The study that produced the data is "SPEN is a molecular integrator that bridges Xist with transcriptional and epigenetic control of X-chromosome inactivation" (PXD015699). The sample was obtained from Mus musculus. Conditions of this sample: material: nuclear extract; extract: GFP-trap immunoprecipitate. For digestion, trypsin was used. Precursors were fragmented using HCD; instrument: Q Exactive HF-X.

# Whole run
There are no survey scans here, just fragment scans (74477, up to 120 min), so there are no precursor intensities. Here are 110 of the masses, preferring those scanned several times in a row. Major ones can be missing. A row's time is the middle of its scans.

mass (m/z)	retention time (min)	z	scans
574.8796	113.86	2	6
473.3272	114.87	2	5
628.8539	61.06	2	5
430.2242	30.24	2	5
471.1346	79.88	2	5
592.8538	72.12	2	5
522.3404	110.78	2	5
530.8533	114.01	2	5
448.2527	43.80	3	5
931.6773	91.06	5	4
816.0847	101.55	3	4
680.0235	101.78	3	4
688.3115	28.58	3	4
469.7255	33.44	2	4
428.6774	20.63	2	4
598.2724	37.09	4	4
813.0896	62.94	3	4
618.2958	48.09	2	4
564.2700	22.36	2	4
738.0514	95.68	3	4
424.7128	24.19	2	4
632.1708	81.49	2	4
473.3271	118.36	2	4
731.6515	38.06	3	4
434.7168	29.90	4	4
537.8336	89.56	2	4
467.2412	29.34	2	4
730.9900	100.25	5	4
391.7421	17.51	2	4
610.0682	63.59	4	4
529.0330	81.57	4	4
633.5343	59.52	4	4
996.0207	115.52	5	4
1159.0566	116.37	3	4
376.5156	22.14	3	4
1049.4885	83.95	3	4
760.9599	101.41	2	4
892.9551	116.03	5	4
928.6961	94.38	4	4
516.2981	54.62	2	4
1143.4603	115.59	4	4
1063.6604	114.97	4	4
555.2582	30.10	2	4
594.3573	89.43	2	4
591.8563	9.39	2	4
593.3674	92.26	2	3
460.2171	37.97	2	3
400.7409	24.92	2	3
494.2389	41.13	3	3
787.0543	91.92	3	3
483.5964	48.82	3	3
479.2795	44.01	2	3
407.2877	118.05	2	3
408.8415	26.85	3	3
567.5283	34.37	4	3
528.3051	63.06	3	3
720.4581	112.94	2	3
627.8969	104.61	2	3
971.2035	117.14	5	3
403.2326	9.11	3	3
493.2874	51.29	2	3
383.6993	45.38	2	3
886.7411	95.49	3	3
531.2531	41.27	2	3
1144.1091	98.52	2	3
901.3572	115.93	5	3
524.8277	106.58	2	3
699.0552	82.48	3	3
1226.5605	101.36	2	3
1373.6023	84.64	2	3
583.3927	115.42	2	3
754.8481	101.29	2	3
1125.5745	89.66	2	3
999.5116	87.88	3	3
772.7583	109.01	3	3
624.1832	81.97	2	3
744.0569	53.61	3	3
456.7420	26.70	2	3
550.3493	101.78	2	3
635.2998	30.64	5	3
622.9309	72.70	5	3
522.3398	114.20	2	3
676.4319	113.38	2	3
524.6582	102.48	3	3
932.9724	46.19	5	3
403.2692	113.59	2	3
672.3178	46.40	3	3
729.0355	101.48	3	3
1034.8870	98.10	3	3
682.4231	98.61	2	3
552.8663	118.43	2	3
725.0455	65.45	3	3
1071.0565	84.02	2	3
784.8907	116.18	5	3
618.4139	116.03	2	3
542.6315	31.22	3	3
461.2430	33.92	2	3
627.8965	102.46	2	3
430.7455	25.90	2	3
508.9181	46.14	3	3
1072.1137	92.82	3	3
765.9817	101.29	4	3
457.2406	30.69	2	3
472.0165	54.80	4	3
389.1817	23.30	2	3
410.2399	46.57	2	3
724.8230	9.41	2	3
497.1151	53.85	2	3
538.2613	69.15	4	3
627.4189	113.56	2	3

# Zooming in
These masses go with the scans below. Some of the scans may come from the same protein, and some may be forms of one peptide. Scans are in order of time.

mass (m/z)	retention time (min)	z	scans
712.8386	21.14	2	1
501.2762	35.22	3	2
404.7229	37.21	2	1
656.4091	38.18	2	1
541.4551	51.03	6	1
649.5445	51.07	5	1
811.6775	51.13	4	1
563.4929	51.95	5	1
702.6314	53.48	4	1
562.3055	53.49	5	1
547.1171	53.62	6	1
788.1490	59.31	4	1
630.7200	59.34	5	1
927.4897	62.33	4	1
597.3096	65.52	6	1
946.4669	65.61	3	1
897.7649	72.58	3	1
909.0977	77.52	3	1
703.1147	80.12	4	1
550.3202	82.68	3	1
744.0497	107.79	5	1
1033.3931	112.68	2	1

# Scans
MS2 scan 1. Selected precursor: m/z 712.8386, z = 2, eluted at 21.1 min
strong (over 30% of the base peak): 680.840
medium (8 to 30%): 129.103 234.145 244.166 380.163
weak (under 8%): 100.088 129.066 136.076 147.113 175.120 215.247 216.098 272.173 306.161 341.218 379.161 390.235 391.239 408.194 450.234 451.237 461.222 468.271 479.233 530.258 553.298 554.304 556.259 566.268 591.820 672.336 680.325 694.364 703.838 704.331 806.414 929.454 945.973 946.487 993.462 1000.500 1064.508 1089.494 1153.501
Fragment annotation:
m/z 175.12: y1 +R
m/z 272.17: y2 +P
m/z 806.41: y7
m/z 129.07: b2 +GA
m/z 216.10: b3 +S
m/z 1153.50: b12
m/z 468.27: y4-NH3
m/z 946.49: y9-CH4SO
m/z 993.46: y9-NH3
m/z 1064.51: y10-NH3
m/z 680.84: precursor-CH4SO++
m/z 703.84: precursor-H2O++
m/z 704.33: precursor-NH3++
m/z 136.08: Imm-Y
Best hit: GASQAGM(+15.99)TGYGRPR
Chance of being right: 90%

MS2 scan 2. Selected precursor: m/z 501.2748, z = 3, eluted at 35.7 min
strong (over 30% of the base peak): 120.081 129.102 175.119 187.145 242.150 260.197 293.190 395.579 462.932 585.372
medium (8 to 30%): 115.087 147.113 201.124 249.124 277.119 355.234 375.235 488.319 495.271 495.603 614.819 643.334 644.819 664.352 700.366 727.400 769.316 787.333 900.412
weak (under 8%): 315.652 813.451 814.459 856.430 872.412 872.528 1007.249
Fragment annotation:
m/z 175.12: y1 +R
m/z 375.24: y3 +TV
m/z 488.32: y4 +I
m/z 585.37: y5 +P
m/z 293.19: y5++
m/z 872.53: y8 +SSI
m/z 395.58: y10+++ +RR
m/z 462.93: y12+++ +SD
m/z 315.65: b5++
m/z 614.82: b11++
m/z 664.35: b12++ +V
m/z 787.33: b7-NH3
m/z 900.41: b8-NH3
m/z 495.27: precursor-H2O+++
m/z 495.60: precursor-NH3+++
m/z 201.12: int(SI)
Best hit: DSDRRSSIPITVR
Chance of being right: 99%

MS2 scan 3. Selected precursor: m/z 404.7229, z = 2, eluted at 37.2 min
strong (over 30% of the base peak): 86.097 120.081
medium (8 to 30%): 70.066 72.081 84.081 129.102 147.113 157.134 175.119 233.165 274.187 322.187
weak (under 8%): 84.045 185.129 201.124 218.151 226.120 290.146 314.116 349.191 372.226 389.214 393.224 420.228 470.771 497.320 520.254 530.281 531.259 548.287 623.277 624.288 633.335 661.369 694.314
Fragment annotation:
m/z 147.11: y1 +K
m/z 218.15: y2 +A
m/z 349.19: y3 +M
m/z 420.23: y4 +A
m/z 548.29: y5 +Q
m/z 661.37: y6 +L
m/z 389.21: b3 +FLQ
m/z 129.10: y1-H2O
m/z 201.12: y2-NH3
m/z 531.26: y5-NH3
m/z 233.17: a2
m/z 84.05: Imm-Q-NH3
m/z 84.08: Imm-K-NH3
m/z 86.10: Imm-L/I
m/z 120.08: Imm-F
Best hit: FLQAMAK
Chance of being right: 99%

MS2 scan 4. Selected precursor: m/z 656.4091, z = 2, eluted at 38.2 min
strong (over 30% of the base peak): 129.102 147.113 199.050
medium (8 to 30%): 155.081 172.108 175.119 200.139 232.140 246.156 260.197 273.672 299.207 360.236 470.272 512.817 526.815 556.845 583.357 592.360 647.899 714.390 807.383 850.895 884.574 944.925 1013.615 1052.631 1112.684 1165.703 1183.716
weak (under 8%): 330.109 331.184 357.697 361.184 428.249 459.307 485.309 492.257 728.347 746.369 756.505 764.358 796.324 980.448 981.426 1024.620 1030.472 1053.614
Fragment annotation:
m/z 147.11: y1 +K
m/z 260.20: y2 +L
m/z 756.51: y6
m/z 884.57: y7 +Q
m/z 1013.62: y8 +E
m/z 1112.68: y9 +V
m/z 556.85: y9++
m/z 1183.72: y10 +A
m/z 592.36: y10++
m/z 200.14: b2 +KA
m/z 299.21: b3 +V
m/z 428.25: b4 +E
m/z 470.27: b8++
m/z 1052.63: b9 +I
m/z 526.82: b9++
m/z 1165.70: b10 +L
m/z 583.36: b10++
m/z 129.10: y1-H2O
m/z 1024.62: a9
m/z 647.90: precursor-NH3++
Best hit: KAVEQIRNILK
Chance of being right: 99%

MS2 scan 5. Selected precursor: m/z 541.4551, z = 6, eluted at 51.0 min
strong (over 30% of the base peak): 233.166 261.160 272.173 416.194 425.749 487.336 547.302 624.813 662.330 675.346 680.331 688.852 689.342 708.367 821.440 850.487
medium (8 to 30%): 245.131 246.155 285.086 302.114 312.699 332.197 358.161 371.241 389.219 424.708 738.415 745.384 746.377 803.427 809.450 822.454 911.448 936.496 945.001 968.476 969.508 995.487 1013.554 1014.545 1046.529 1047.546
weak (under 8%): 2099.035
Fragment annotation:
m/z 487.34: y4
m/z 312.70: y5++ +H
m/z 850.49: y7 +PE
m/z 425.75: y7++
m/z 1013.55: y8 +Y
m/z 945.00: y15++
m/z 332.20: b3 +FAI
m/z 389.22: b4 +G
m/z 936.50: y15-NH3++
Best hit: FAIGSQVSEHSIVQDFTKQKYPEHAIRK
Chance of being right: 90%

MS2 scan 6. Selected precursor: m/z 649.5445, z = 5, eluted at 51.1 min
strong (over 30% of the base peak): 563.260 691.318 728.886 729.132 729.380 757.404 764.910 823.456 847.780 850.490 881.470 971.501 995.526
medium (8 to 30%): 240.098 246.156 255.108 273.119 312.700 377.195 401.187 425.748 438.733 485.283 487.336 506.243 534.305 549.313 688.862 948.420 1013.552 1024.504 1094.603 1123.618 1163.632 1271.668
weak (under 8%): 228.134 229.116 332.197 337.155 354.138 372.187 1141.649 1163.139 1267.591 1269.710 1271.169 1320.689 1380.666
Same neutral mass as scan 5, at another charge and at about the same time. Recurring here: scan 5's b3, y4, y5++, y7, y7++ and y8.
Fragment annotation:
m/z 487.34: y4
m/z 312.70: y5++ +H
m/z 850.49: y7 +PE
m/z 425.75: y7++
m/z 1013.55: y8 +Y
m/z 1141.65: y9 +K
m/z 1269.71: y10 +Q
m/z 823.46: y13++ +FTK
m/z 549.31: y13+++
m/z 1094.60: y18++
m/z 1163.14: y19++ +H
m/z 1271.17: y21++ +SE
m/z 847.78: y21+++
m/z 1320.69: y22++ +V
m/z 971.50: y25+++ +GSQ
m/z 332.20: b3 +FAI
m/z 228.13: int(QV)
m/z 255.11: int(GSQ-H2O)
m/z 273.12: int(GSQ)
m/z 354.14: int(SEH)
m/z 372.19: int(GSQV)
m/z 1163.63: y19++ M+1
m/z 1271.67: y21++ M+1
Best hit: FAIGSQVSEHSIVQDFTKQKYPEHAIRK
Chance of being right: 90%

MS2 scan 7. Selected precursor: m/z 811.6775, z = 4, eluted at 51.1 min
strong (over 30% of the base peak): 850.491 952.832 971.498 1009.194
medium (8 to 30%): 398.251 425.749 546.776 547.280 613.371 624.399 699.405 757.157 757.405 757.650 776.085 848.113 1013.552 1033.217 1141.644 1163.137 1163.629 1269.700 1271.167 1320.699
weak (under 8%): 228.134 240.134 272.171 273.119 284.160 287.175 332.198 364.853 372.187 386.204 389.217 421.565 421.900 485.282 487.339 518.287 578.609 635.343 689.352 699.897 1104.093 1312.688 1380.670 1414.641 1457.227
Same neutral mass as scan 6, in a different charge state and at about the same time. Recurring here: that scan's y7++, y8, y9, y10, y19++, y21++, y22++ and y25+++.
Fragment annotation:
m/z 487.34: y4
m/z 624.40: y5 +H
m/z 850.49: y7 +PE
m/z 425.75: y7++
m/z 1013.55: y8 +Y
m/z 1141.64: y9 +K
m/z 1269.70: y10 +Q
m/z 699.41: y11++ +K
m/z 1163.14: y19++
m/z 1271.17: y21++ +SE
m/z 1320.70: y22++ +V
m/z 971.50: y25+++ +GSQ
m/z 1009.19: y26+++ +I
m/z 757.16: y26++++
m/z 332.20: b3 +FAI
m/z 389.22: b4 +G
m/z 1033.22: b27+++
m/z 228.13: int(QV)
m/z 273.12: int(GSQ)
m/z 372.19: int(GSQV)
m/z 386.20: int(IGSQ)
m/z 757.41: y26++++ M+1
m/z 757.65: y26++++ M+2
m/z 1163.63: y19++ M+1
Best hit: FAIGSQVSEHSIVQDFTKQKYPEHAIRK
Chance of being right: 99%

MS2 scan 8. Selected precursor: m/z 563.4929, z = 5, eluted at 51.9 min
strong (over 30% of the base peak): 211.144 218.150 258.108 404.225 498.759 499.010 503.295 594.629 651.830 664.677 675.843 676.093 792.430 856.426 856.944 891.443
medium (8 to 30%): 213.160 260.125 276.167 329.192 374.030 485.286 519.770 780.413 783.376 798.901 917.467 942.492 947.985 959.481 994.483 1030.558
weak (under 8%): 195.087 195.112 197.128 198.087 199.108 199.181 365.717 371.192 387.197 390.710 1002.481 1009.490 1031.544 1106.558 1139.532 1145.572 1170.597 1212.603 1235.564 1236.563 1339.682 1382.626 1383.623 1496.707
Fragment annotation:
m/z 329.19: y3 +PGR
m/z 792.43: y14++
m/z 856.94: y15++ +E
m/z 211.14: b2 +IP
m/z 780.41: b8
m/z 390.71: b8++
Best hit: IPPRGSDGPSHESEDFPRPLVTLPGR
Chance of being right: 60%

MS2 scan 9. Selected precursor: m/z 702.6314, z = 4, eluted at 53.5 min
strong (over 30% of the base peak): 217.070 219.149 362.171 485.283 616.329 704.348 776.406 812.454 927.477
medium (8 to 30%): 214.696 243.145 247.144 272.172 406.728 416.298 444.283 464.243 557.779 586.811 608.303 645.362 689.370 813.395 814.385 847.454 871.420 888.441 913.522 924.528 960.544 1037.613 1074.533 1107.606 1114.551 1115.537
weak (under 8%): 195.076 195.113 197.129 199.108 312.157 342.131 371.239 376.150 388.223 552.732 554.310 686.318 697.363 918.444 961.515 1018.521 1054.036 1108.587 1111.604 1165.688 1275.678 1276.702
Fragment annotation:
m/z 416.30: y3 +LRK
m/z 645.36: y5 +ND
m/z 1114.55: y9
m/z 557.78: y9++
m/z 608.30: y10++ +T
m/z 924.53: b8
m/z 1037.61: b9 +L
m/z 960.54: b17++
m/z 871.42: y7-NH3
m/z 813.40: y14-NH3++
Best hit: AVEQIRNILKQGIETPEDQNDLRK
Chance of being right: 90%

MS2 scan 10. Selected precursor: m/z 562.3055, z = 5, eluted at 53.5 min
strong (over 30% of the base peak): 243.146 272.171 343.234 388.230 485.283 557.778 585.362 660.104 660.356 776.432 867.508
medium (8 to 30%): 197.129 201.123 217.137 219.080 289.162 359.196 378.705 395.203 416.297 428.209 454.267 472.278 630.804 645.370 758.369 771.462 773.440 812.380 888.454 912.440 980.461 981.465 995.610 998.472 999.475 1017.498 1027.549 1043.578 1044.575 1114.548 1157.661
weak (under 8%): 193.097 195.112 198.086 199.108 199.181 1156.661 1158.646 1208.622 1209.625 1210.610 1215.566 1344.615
Same neutral mass as scan 9, in a different charge state and at about the same time. The peaks in common include scan 9's y3, y5, y9 and y9++.
Fragment annotation:
m/z 416.30: y3 +LRK
m/z 645.37: y5 +ND
m/z 888.45: y7 +DQ
m/z 1017.50: y8 +E
m/z 1114.55: y9 +P
m/z 557.78: y9++
m/z 428.21: b4
m/z 378.71: y6-NH3++
m/z 999.48: y8-H2O
Best hit: AVEQIRNILKQGIETPEDQNDLRK
Chance of being right: 90%

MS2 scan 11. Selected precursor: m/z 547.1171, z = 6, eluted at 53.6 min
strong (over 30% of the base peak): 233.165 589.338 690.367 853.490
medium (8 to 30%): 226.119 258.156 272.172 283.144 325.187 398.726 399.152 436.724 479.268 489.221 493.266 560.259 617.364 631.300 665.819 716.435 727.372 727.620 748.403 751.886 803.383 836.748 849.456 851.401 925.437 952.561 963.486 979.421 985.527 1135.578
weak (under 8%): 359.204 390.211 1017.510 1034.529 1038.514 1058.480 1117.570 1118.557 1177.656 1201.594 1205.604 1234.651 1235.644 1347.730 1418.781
Fragment annotation:
m/z 617.36: y5
m/z 748.40: y6 +M
m/z 849.46: y7 +T
m/z 963.49: y8 +N
m/z 1034.53: y9 +A
m/z 1135.58: y10 +T
m/z 1234.65: y11 +V
m/z 1347.73: y12 +L
m/z 1418.78: y13 +A
m/z 436.72: b8++
m/z 985.53: b9 +L
m/z 493.27: b9++
m/z 1017.51: y9-NH3
m/z 1117.57: y10-H2O
m/z 1118.56: y10-NH3
m/z 1235.64: y11 M+1
Best hit: VGRKDGQMLPGEDEPLHALVTANTMENVKK
Chance of being right: 90%

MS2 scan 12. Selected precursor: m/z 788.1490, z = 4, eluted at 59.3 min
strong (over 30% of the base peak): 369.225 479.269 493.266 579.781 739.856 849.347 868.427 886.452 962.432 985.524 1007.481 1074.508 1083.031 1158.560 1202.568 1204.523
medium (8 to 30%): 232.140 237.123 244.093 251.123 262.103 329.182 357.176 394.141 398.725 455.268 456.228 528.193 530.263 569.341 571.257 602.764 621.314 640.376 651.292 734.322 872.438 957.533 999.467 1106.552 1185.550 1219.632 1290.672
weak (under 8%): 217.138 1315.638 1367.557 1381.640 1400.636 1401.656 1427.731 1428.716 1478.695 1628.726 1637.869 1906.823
Against scan 11, this peptide measures about 128.09 Da lighter. The peaks in common include that scan's b9 and b9++. Shifted by that mass: that scan's y10 to 1007.48 (y9 here), y11 to 1106.55 (y10 here), y12 to 1219.63 (y11 here), y13 to 1290.67 (y12 here).
Fragment annotation:
m/z 1007.48: y9
m/z 1106.55: y10 +V
m/z 1219.63: y11 +L
m/z 1290.67: y12 +A
m/z 1427.73: y13 +H
m/z 1637.87: y15 +PL
m/z 1083.03: y20++
m/z 872.44: b8
m/z 985.52: b9 +L
m/z 493.27: b9++
m/z 329.18: b9+++
m/z 1074.51: y20-NH3++
m/z 957.53: a9
m/z 528.19: int(PGEDE)
Best hit: VGRKDGQMLPGEDEPLHALVTANTMENVK
Chance of being right: 90%
Likely interfering peptide: DSFDDRGPSLNPVLDYDHGSR, 3+, precursor 788.03. Ions: y4 456.23, y5 571.26, y6 734.32, y7 849.35, y8 962.43, y10 1158.56, b11 1204.52, b13 1400.64

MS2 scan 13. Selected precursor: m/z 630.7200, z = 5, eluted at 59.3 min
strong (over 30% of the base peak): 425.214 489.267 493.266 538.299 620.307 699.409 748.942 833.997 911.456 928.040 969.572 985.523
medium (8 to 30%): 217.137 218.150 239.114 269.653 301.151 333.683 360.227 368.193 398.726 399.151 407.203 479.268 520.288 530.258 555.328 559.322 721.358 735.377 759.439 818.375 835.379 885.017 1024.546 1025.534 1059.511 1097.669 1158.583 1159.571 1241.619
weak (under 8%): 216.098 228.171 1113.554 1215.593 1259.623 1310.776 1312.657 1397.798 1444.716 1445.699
Relative to scan 11, the neutral mass is about 128.10 Da lighter. The peaks in common include scan 11's b9 and b9++. Moved by the same mass: scan 11's y5 to 489.27 (y4 here), y6 to 620.31 (y5 here), y7 to 721.36 (y6 here).
Fragment annotation:
m/z 360.23: y3 +NVK
m/z 489.27: y4 +E
m/z 620.31: y5 +M
m/z 721.36: y6 +T
m/z 985.52: b9
m/z 493.27: b9++
m/z 228.17: y2-H2O
m/z 818.38: y7-NH3
m/z 301.15: int(KDG)
m/z 399.15: int(PGED)
Best hit: VGRKDGQMLPGEDEPLHALVTANTMENVK
Chance of being right: 60%
Likely interfering peptide: HTSVIQSTGLVSNVKPLSLVNQAK, 4+, precursor 630.86. Ions: y2 218.15, b2 239.11, b4 425.21, b5 538.30, y5 559.32, y7 759.44, b9 911.46, y9 969.57, b10 1024.55, y10 1097.67, y12 1310.78

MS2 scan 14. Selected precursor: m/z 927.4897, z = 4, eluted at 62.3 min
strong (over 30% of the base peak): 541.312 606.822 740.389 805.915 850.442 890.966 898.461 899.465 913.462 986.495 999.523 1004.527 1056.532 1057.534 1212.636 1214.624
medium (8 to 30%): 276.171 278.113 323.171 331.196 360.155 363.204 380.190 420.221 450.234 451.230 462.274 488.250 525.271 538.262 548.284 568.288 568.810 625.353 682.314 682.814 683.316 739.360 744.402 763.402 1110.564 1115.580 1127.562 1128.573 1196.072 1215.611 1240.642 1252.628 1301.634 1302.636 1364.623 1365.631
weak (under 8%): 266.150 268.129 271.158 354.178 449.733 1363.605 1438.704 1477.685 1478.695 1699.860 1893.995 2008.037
Fragment annotation:
m/z 276.17: y2 +TR
m/z 541.31: y5 +PPA
m/z 271.16: y5++
m/z 1115.58: y10
m/z 1212.64: y11 +P
m/z 606.82: y11++
m/z 744.40: y13++ +FK
m/z 1699.86: y15 +PD
m/z 850.44: y15++
m/z 999.52: y18++ +ALN
m/z 568.81: b9++
m/z 625.35: b10++ +I
m/z 740.39: b12++ +TE
m/z 805.92: b13++ +M
m/z 890.97: b15++ +VA
m/z 1894.00: b16 +L
m/z 2008.04: b17 +N
m/z 1004.53: b17++
m/z 1110.56: b19++ +PD
m/z 898.46: y16-H2O++
m/z 266.15: int(PPA)
m/z 360.16: int(PDF)
m/z 488.25: int(PDFK)
Best hit: KLEEERHTLITEMVALNPDFKPPADYKPPATR
Chance of being right: 90%
Likely interfering peptide: LPQWTHPNSMGNLSSAASPLDQNPSK, 3+, precursor 926.45. Ions: y3 331.20, y10 1056.53, y11 1127.56, y13 1301.63

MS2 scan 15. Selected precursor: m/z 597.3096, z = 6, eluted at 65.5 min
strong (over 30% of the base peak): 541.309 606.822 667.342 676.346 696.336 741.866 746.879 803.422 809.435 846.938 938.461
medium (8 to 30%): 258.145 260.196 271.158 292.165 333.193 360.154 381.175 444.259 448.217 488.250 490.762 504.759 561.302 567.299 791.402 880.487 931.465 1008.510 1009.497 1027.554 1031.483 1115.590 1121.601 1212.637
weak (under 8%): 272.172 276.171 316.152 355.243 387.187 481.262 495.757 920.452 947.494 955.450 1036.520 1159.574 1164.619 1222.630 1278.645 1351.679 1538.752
Relative to scan 14, the neutral mass is about 128.12 Da lighter. Shared peaks include scan 14's y5, y5++, y10, y11 and y11++. Shifted by that mass, divided by the ion's charge: that scan's b9++ to 504.76 (b8++ here), b10++ to 561.30 (b9++ here), b12++ to 676.35 (b11++ here), b13++ to 741.87 (b12++ here).
Fragment annotation:
m/z 444.26: y4
m/z 541.31: y5 +P
m/z 271.16: y5++
m/z 947.49: y8 +DYK
m/z 1115.59: y10 +PA
m/z 1212.64: y11 +P
m/z 606.82: y11++
m/z 567.30: y15+++
m/z 448.22: b7++
m/z 1008.51: b8 +L
m/z 504.76: b8++
m/z 1121.60: b9 +I
m/z 561.30: b9++
m/z 1351.68: b11 +TE
m/z 676.35: b11++
m/z 741.87: b12++ +M
m/z 791.40: b13++ +V
m/z 495.76: b8-H2O++
m/z 667.34: b11-H2O++
m/z 276.17: int(FK)
m/z 292.17: int(YK)
m/z 360.15: int(PDF)
m/z 381.18: int(PPAD)
m/z 488.25: int(PDFK)
Best hit: LEEERHTLITEMVALNPDFKPPADYKPPATR
Chance of being right: 90%

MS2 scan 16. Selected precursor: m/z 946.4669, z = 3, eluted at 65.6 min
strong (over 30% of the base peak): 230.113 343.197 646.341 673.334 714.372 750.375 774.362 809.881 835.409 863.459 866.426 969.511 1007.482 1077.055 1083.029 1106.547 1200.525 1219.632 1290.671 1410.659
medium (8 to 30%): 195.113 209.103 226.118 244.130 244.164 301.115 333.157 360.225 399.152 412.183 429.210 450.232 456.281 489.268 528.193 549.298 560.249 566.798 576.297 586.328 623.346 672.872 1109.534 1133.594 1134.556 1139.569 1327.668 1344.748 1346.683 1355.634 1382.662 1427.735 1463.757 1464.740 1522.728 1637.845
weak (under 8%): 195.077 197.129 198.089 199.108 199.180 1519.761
Compared with scan 12, this peptide measures about 312.19 Da lighter. Recurring here: scan 12's y9, y10, y11, y12, y13, y15 and y20++. Shifted by that mass: scan 12's b8 to 560.25 (b5 here), b9 to 673.33 (b6 here).
Fragment annotation:
m/z 360.23: y3 +NVK
m/z 489.27: y4 +E
m/z 835.41: y7 +NTM
m/z 1007.48: y9 +TA
m/z 1106.55: y10 +V
m/z 1219.63: y11 +L
m/z 1290.67: y12 +A
m/z 1427.74: y13 +H
m/z 714.37: y13++
m/z 1637.85: y15 +PL
m/z 1083.03: y20++
m/z 1139.57: y21++ +L
m/z 244.13: b2 +KD
m/z 429.21: b4 +GQ
m/z 560.25: b5 +M
m/z 673.33: b6 +L
m/z 1200.53: b11
m/z 1410.66: b13 +PL
m/z 774.36: b14++ +H
m/z 809.88: b15++ +A
m/z 866.43: b16++ +L
m/z 1109.53: b21++
m/z 343.20: y3-NH3
m/z 226.12: b2-H2O
m/z 412.18: b4-NH3
m/z 1382.66: a13
m/z 209.10: int(HA)
m/z 301.12: int(DGQ)
m/z 399.15: int(PGED)
m/z 528.19: int(PGEDE)
Best hit: KDGQMLPGEDEPLHALVTANTMENVK
Chance of being right: 99%

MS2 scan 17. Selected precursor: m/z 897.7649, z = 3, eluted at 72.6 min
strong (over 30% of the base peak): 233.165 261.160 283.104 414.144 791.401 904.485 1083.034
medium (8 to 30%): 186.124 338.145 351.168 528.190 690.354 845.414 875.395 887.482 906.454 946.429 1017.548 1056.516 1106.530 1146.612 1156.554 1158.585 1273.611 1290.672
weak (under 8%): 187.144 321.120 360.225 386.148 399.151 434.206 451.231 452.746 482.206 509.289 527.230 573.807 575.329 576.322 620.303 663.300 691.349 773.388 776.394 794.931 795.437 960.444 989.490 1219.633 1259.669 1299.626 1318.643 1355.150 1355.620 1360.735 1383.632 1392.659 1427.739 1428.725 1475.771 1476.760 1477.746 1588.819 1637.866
Fragment annotation:
m/z 360.23: y3 +NVK
m/z 620.30: y5 +ME
m/z 1219.63: y11
m/z 1290.67: y12 +A
m/z 1427.74: y13 +H
m/z 1637.87: y15 +PL
m/z 1083.03: y20++
m/z 283.10: b3 +D(-18.01)GQ
m/z 414.14: b4 +M
m/z 527.23: b5 +L
m/z 663.30: b7-H2O
m/z 386.15: a4
m/z 399.15: int(PGED)
m/z 528.19: int(PGEDE)
Best hit: D(-18.01)GQMLPGEDEPLHALVTANTMENVK
Chance of being right: 40%

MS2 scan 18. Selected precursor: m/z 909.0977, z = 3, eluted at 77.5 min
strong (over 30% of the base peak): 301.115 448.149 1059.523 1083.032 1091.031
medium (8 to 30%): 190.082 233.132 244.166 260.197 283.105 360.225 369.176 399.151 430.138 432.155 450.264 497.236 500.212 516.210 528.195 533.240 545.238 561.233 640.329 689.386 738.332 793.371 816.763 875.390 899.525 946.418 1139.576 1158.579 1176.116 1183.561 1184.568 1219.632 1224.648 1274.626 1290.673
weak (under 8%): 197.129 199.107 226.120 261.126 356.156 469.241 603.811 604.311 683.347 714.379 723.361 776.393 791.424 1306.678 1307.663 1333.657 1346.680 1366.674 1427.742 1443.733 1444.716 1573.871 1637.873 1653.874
Relative to scan 16, this peptide measures about 112.11 Da lighter. Shared peaks include that scan's y3, y11, y12, y13, y13++, y15, y20++ and y21++. Shifted by that mass: that scan's b5 to 448.15 (b4 here), b6 to 561.23 (b5 here).
Fragment annotation:
m/z 360.23: y3 +NVK
m/z 1219.63: y11
m/z 1290.67: y12 +A
m/z 1427.74: y13 +H
m/z 714.38: y13++
m/z 1637.87: y15 +PL
m/z 1083.03: y20++
m/z 1139.58: y21++ +L
m/z 301.12: b3 +DGQ
m/z 448.15: b4 +M(+15.99)
m/z 561.23: b5 +L
m/z 283.11: b3-H2O
m/z 430.14: b4-H2O
m/z 497.24: b5-CH4SO
m/z 533.24: a5
m/z 399.15: int(PGED)
m/z 528.20: int(PGEDE)
Best hit: DGQM(+15.99)LPGEDEPLHALVTANTMENVK
Chance of being right: 90%

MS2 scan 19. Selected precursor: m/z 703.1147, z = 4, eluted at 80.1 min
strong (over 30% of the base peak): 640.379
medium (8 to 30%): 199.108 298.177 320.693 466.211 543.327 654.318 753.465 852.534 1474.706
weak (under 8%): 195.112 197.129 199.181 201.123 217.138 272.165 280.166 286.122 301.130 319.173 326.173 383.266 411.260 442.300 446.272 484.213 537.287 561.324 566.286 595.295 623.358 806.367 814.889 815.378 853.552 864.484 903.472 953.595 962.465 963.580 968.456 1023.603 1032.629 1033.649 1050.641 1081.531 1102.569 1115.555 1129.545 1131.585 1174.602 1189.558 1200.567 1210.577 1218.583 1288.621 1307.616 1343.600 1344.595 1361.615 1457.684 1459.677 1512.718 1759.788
Fragment annotation:
m/z 446.27: y4
m/z 543.33: y5 +P
m/z 272.17: y5++
m/z 640.38: y6 +P
m/z 320.69: y6++
m/z 753.47: y7 +I
m/z 852.53: y8 +V
m/z 1050.64: y10 +PT
m/z 301.13: b2 +WN
m/z 1361.62: b11
m/z 1474.71: b12 +I
m/z 814.89: b14++ +PG
m/z 623.36: y6-NH3
m/z 1032.63: y10-H2O
m/z 1343.60: b11-H2O
m/z 1344.60: b11-NH3
m/z 1457.68: b12-NH3
m/z 806.37: b14-NH3++
m/z 195.11: int(PP)
m/z 199.11: int(PT)
m/z 201.12: int(TV)
m/z 280.17: int(PTV-H2O)
m/z 286.12: int(PGM)
m/z 298.18: int(PTV)
m/z 411.26: int(TVIP)
m/z 442.30: int(KTVI)
Best hit: WNQDTMEQKTVIPGMPTVIPPGLTR
Chance of being right: 90%

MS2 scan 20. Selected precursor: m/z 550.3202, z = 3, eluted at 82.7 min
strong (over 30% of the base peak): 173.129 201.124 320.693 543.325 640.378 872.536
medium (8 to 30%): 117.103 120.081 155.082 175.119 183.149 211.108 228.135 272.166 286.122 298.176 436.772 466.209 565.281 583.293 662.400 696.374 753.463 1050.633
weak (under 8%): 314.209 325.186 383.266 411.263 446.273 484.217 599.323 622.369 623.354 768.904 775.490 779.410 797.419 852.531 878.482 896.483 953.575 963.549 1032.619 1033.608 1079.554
Against scan 19, the neutral mass is about 1160.49 Da lighter. Recurring here: that scan's y4, y5, y5++, y6, y6++, y7, y8 and y10. Moved by the same mass: scan 19's b11 to 201.12 (b2 here), b12 to 314.21 (b3 here).
Fragment annotation:
m/z 175.12: y1 +R
m/z 446.27: y4 +GLT
m/z 543.33: y5 +P
m/z 272.17: y5++
m/z 640.38: y6 +P
m/z 320.69: y6++
m/z 753.46: y7 +I
m/z 852.53: y8 +V
m/z 953.58: y9 +T
m/z 1050.63: y10 +P
m/z 201.12: b2 +TV
m/z 314.21: b3 +I
m/z 411.26: b4 +P
m/z 599.32: b6 +GM
m/z 696.37: b7 +P
m/z 797.42: b8 +T
m/z 622.37: y6-H2O
m/z 623.35: y6-NH3
m/z 1032.62: y10-H2O
m/z 1033.61: y10-NH3
m/z 779.41: b8-H2O
m/z 878.48: b9-H2O
m/z 173.13: a2
m/z 383.27: a4
m/z 155.08: int(PG)
m/z 286.12: int(PGM)
m/z 298.18: int(PTV)
m/z 583.29: int(PGMPTV)
Best hit: TVIPGMPTVIPPGLTR
Chance of being right: 99%

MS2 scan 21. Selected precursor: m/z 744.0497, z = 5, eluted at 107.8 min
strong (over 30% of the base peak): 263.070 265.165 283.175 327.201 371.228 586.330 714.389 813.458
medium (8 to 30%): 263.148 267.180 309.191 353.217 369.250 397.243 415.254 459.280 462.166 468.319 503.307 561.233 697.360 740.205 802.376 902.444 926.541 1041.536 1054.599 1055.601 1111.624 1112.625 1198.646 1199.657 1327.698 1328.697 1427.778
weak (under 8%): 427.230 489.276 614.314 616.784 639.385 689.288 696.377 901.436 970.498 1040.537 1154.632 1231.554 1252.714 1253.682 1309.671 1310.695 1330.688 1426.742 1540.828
Fragment annotation: no ion series assigned
Best hit: no reliable match

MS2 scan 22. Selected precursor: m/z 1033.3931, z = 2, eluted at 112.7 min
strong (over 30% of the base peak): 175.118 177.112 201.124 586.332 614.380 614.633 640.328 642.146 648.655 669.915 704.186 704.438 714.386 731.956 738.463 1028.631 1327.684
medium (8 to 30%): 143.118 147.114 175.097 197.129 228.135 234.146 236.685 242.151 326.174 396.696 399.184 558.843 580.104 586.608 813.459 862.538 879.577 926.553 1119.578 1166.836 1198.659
Fragment annotation: no ion series assigned
Best hit: unknown

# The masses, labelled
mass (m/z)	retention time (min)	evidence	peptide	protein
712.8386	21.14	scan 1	GASQAGM(+15.99)TGYGRPR	Tagln
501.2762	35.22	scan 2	DSDRRSSIPITVR	Mcm5
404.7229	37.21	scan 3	FLQAMAK	Ints8
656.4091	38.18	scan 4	KAVEQIRNILK	Sf1
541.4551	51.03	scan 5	FAIGSQVSEHSIVQDFTKQKYPEHAIRK	Mcm5
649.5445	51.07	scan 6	FAIGSQVSEHSIVQDFTKQKYPEHAIRK	Mcm5
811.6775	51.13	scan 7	FAIGSQVSEHSIVQDFTKQKYPEHAIRK	Mcm5
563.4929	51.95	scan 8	IPPRGSDGPSHESEDFPRPLVTLPGR (uncertain)	Sf1, if the peptide is right
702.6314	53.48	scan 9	AVEQIRNILKQGIETPEDQNDLRK	Sf1
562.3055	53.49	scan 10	AVEQIRNILKQGIETPEDQNDLRK	Sf1
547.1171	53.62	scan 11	VGRKDGQMLPGEDEPLHALVTANTMENVKK	Sf1
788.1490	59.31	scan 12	VGRKDGQMLPGEDEPLHALVTANTMENVK	Sf1
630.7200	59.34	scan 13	VGRKDGQMLPGEDEPLHALVTANTMENVK (uncertain)	Sf1, if the peptide is right
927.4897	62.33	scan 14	KLEEERHTLITEMVALNPDFKPPADYKPPATR	Sf1
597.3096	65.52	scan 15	LEEERHTLITEMVALNPDFKPPADYKPPATR	Sf1
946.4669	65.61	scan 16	KDGQMLPGEDEPLHALVTANTMENVK	Sf1
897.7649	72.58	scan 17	D(-18.01)GQMLPGEDEPLHALVTANTMENVK (only a guess)	Sf1, if the peptide is right
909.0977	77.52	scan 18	DGQM(+15.99)LPGEDEPLHALVTANTMENVK	Sf1
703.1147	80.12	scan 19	WNQDTMEQKTVIPGMPTVIPPGLTR	Sf1
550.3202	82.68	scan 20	TVIPGMPTVIPPGLTR	Sf1
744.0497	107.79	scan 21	unlabelled	-
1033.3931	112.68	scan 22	unlabelled	-

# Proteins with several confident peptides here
- Scans 2, 5, 6 and 7: 2 peptides of DNA replication licensing factor MCM5 (Mcm5, P49718). These scans cover residues 599-611 and 683-710 of its 734 residues.
- Scans 4, 9, 10, 11, 12, 14, 15, 16, 18, 19 and 20: 10 peptides of Splicing factor 1 (Sf1, Q64213). These scans cover residues 22-46, 104-135 and 188-241 of its 653 residues. Scans 8, 13 and 17 may belong here too.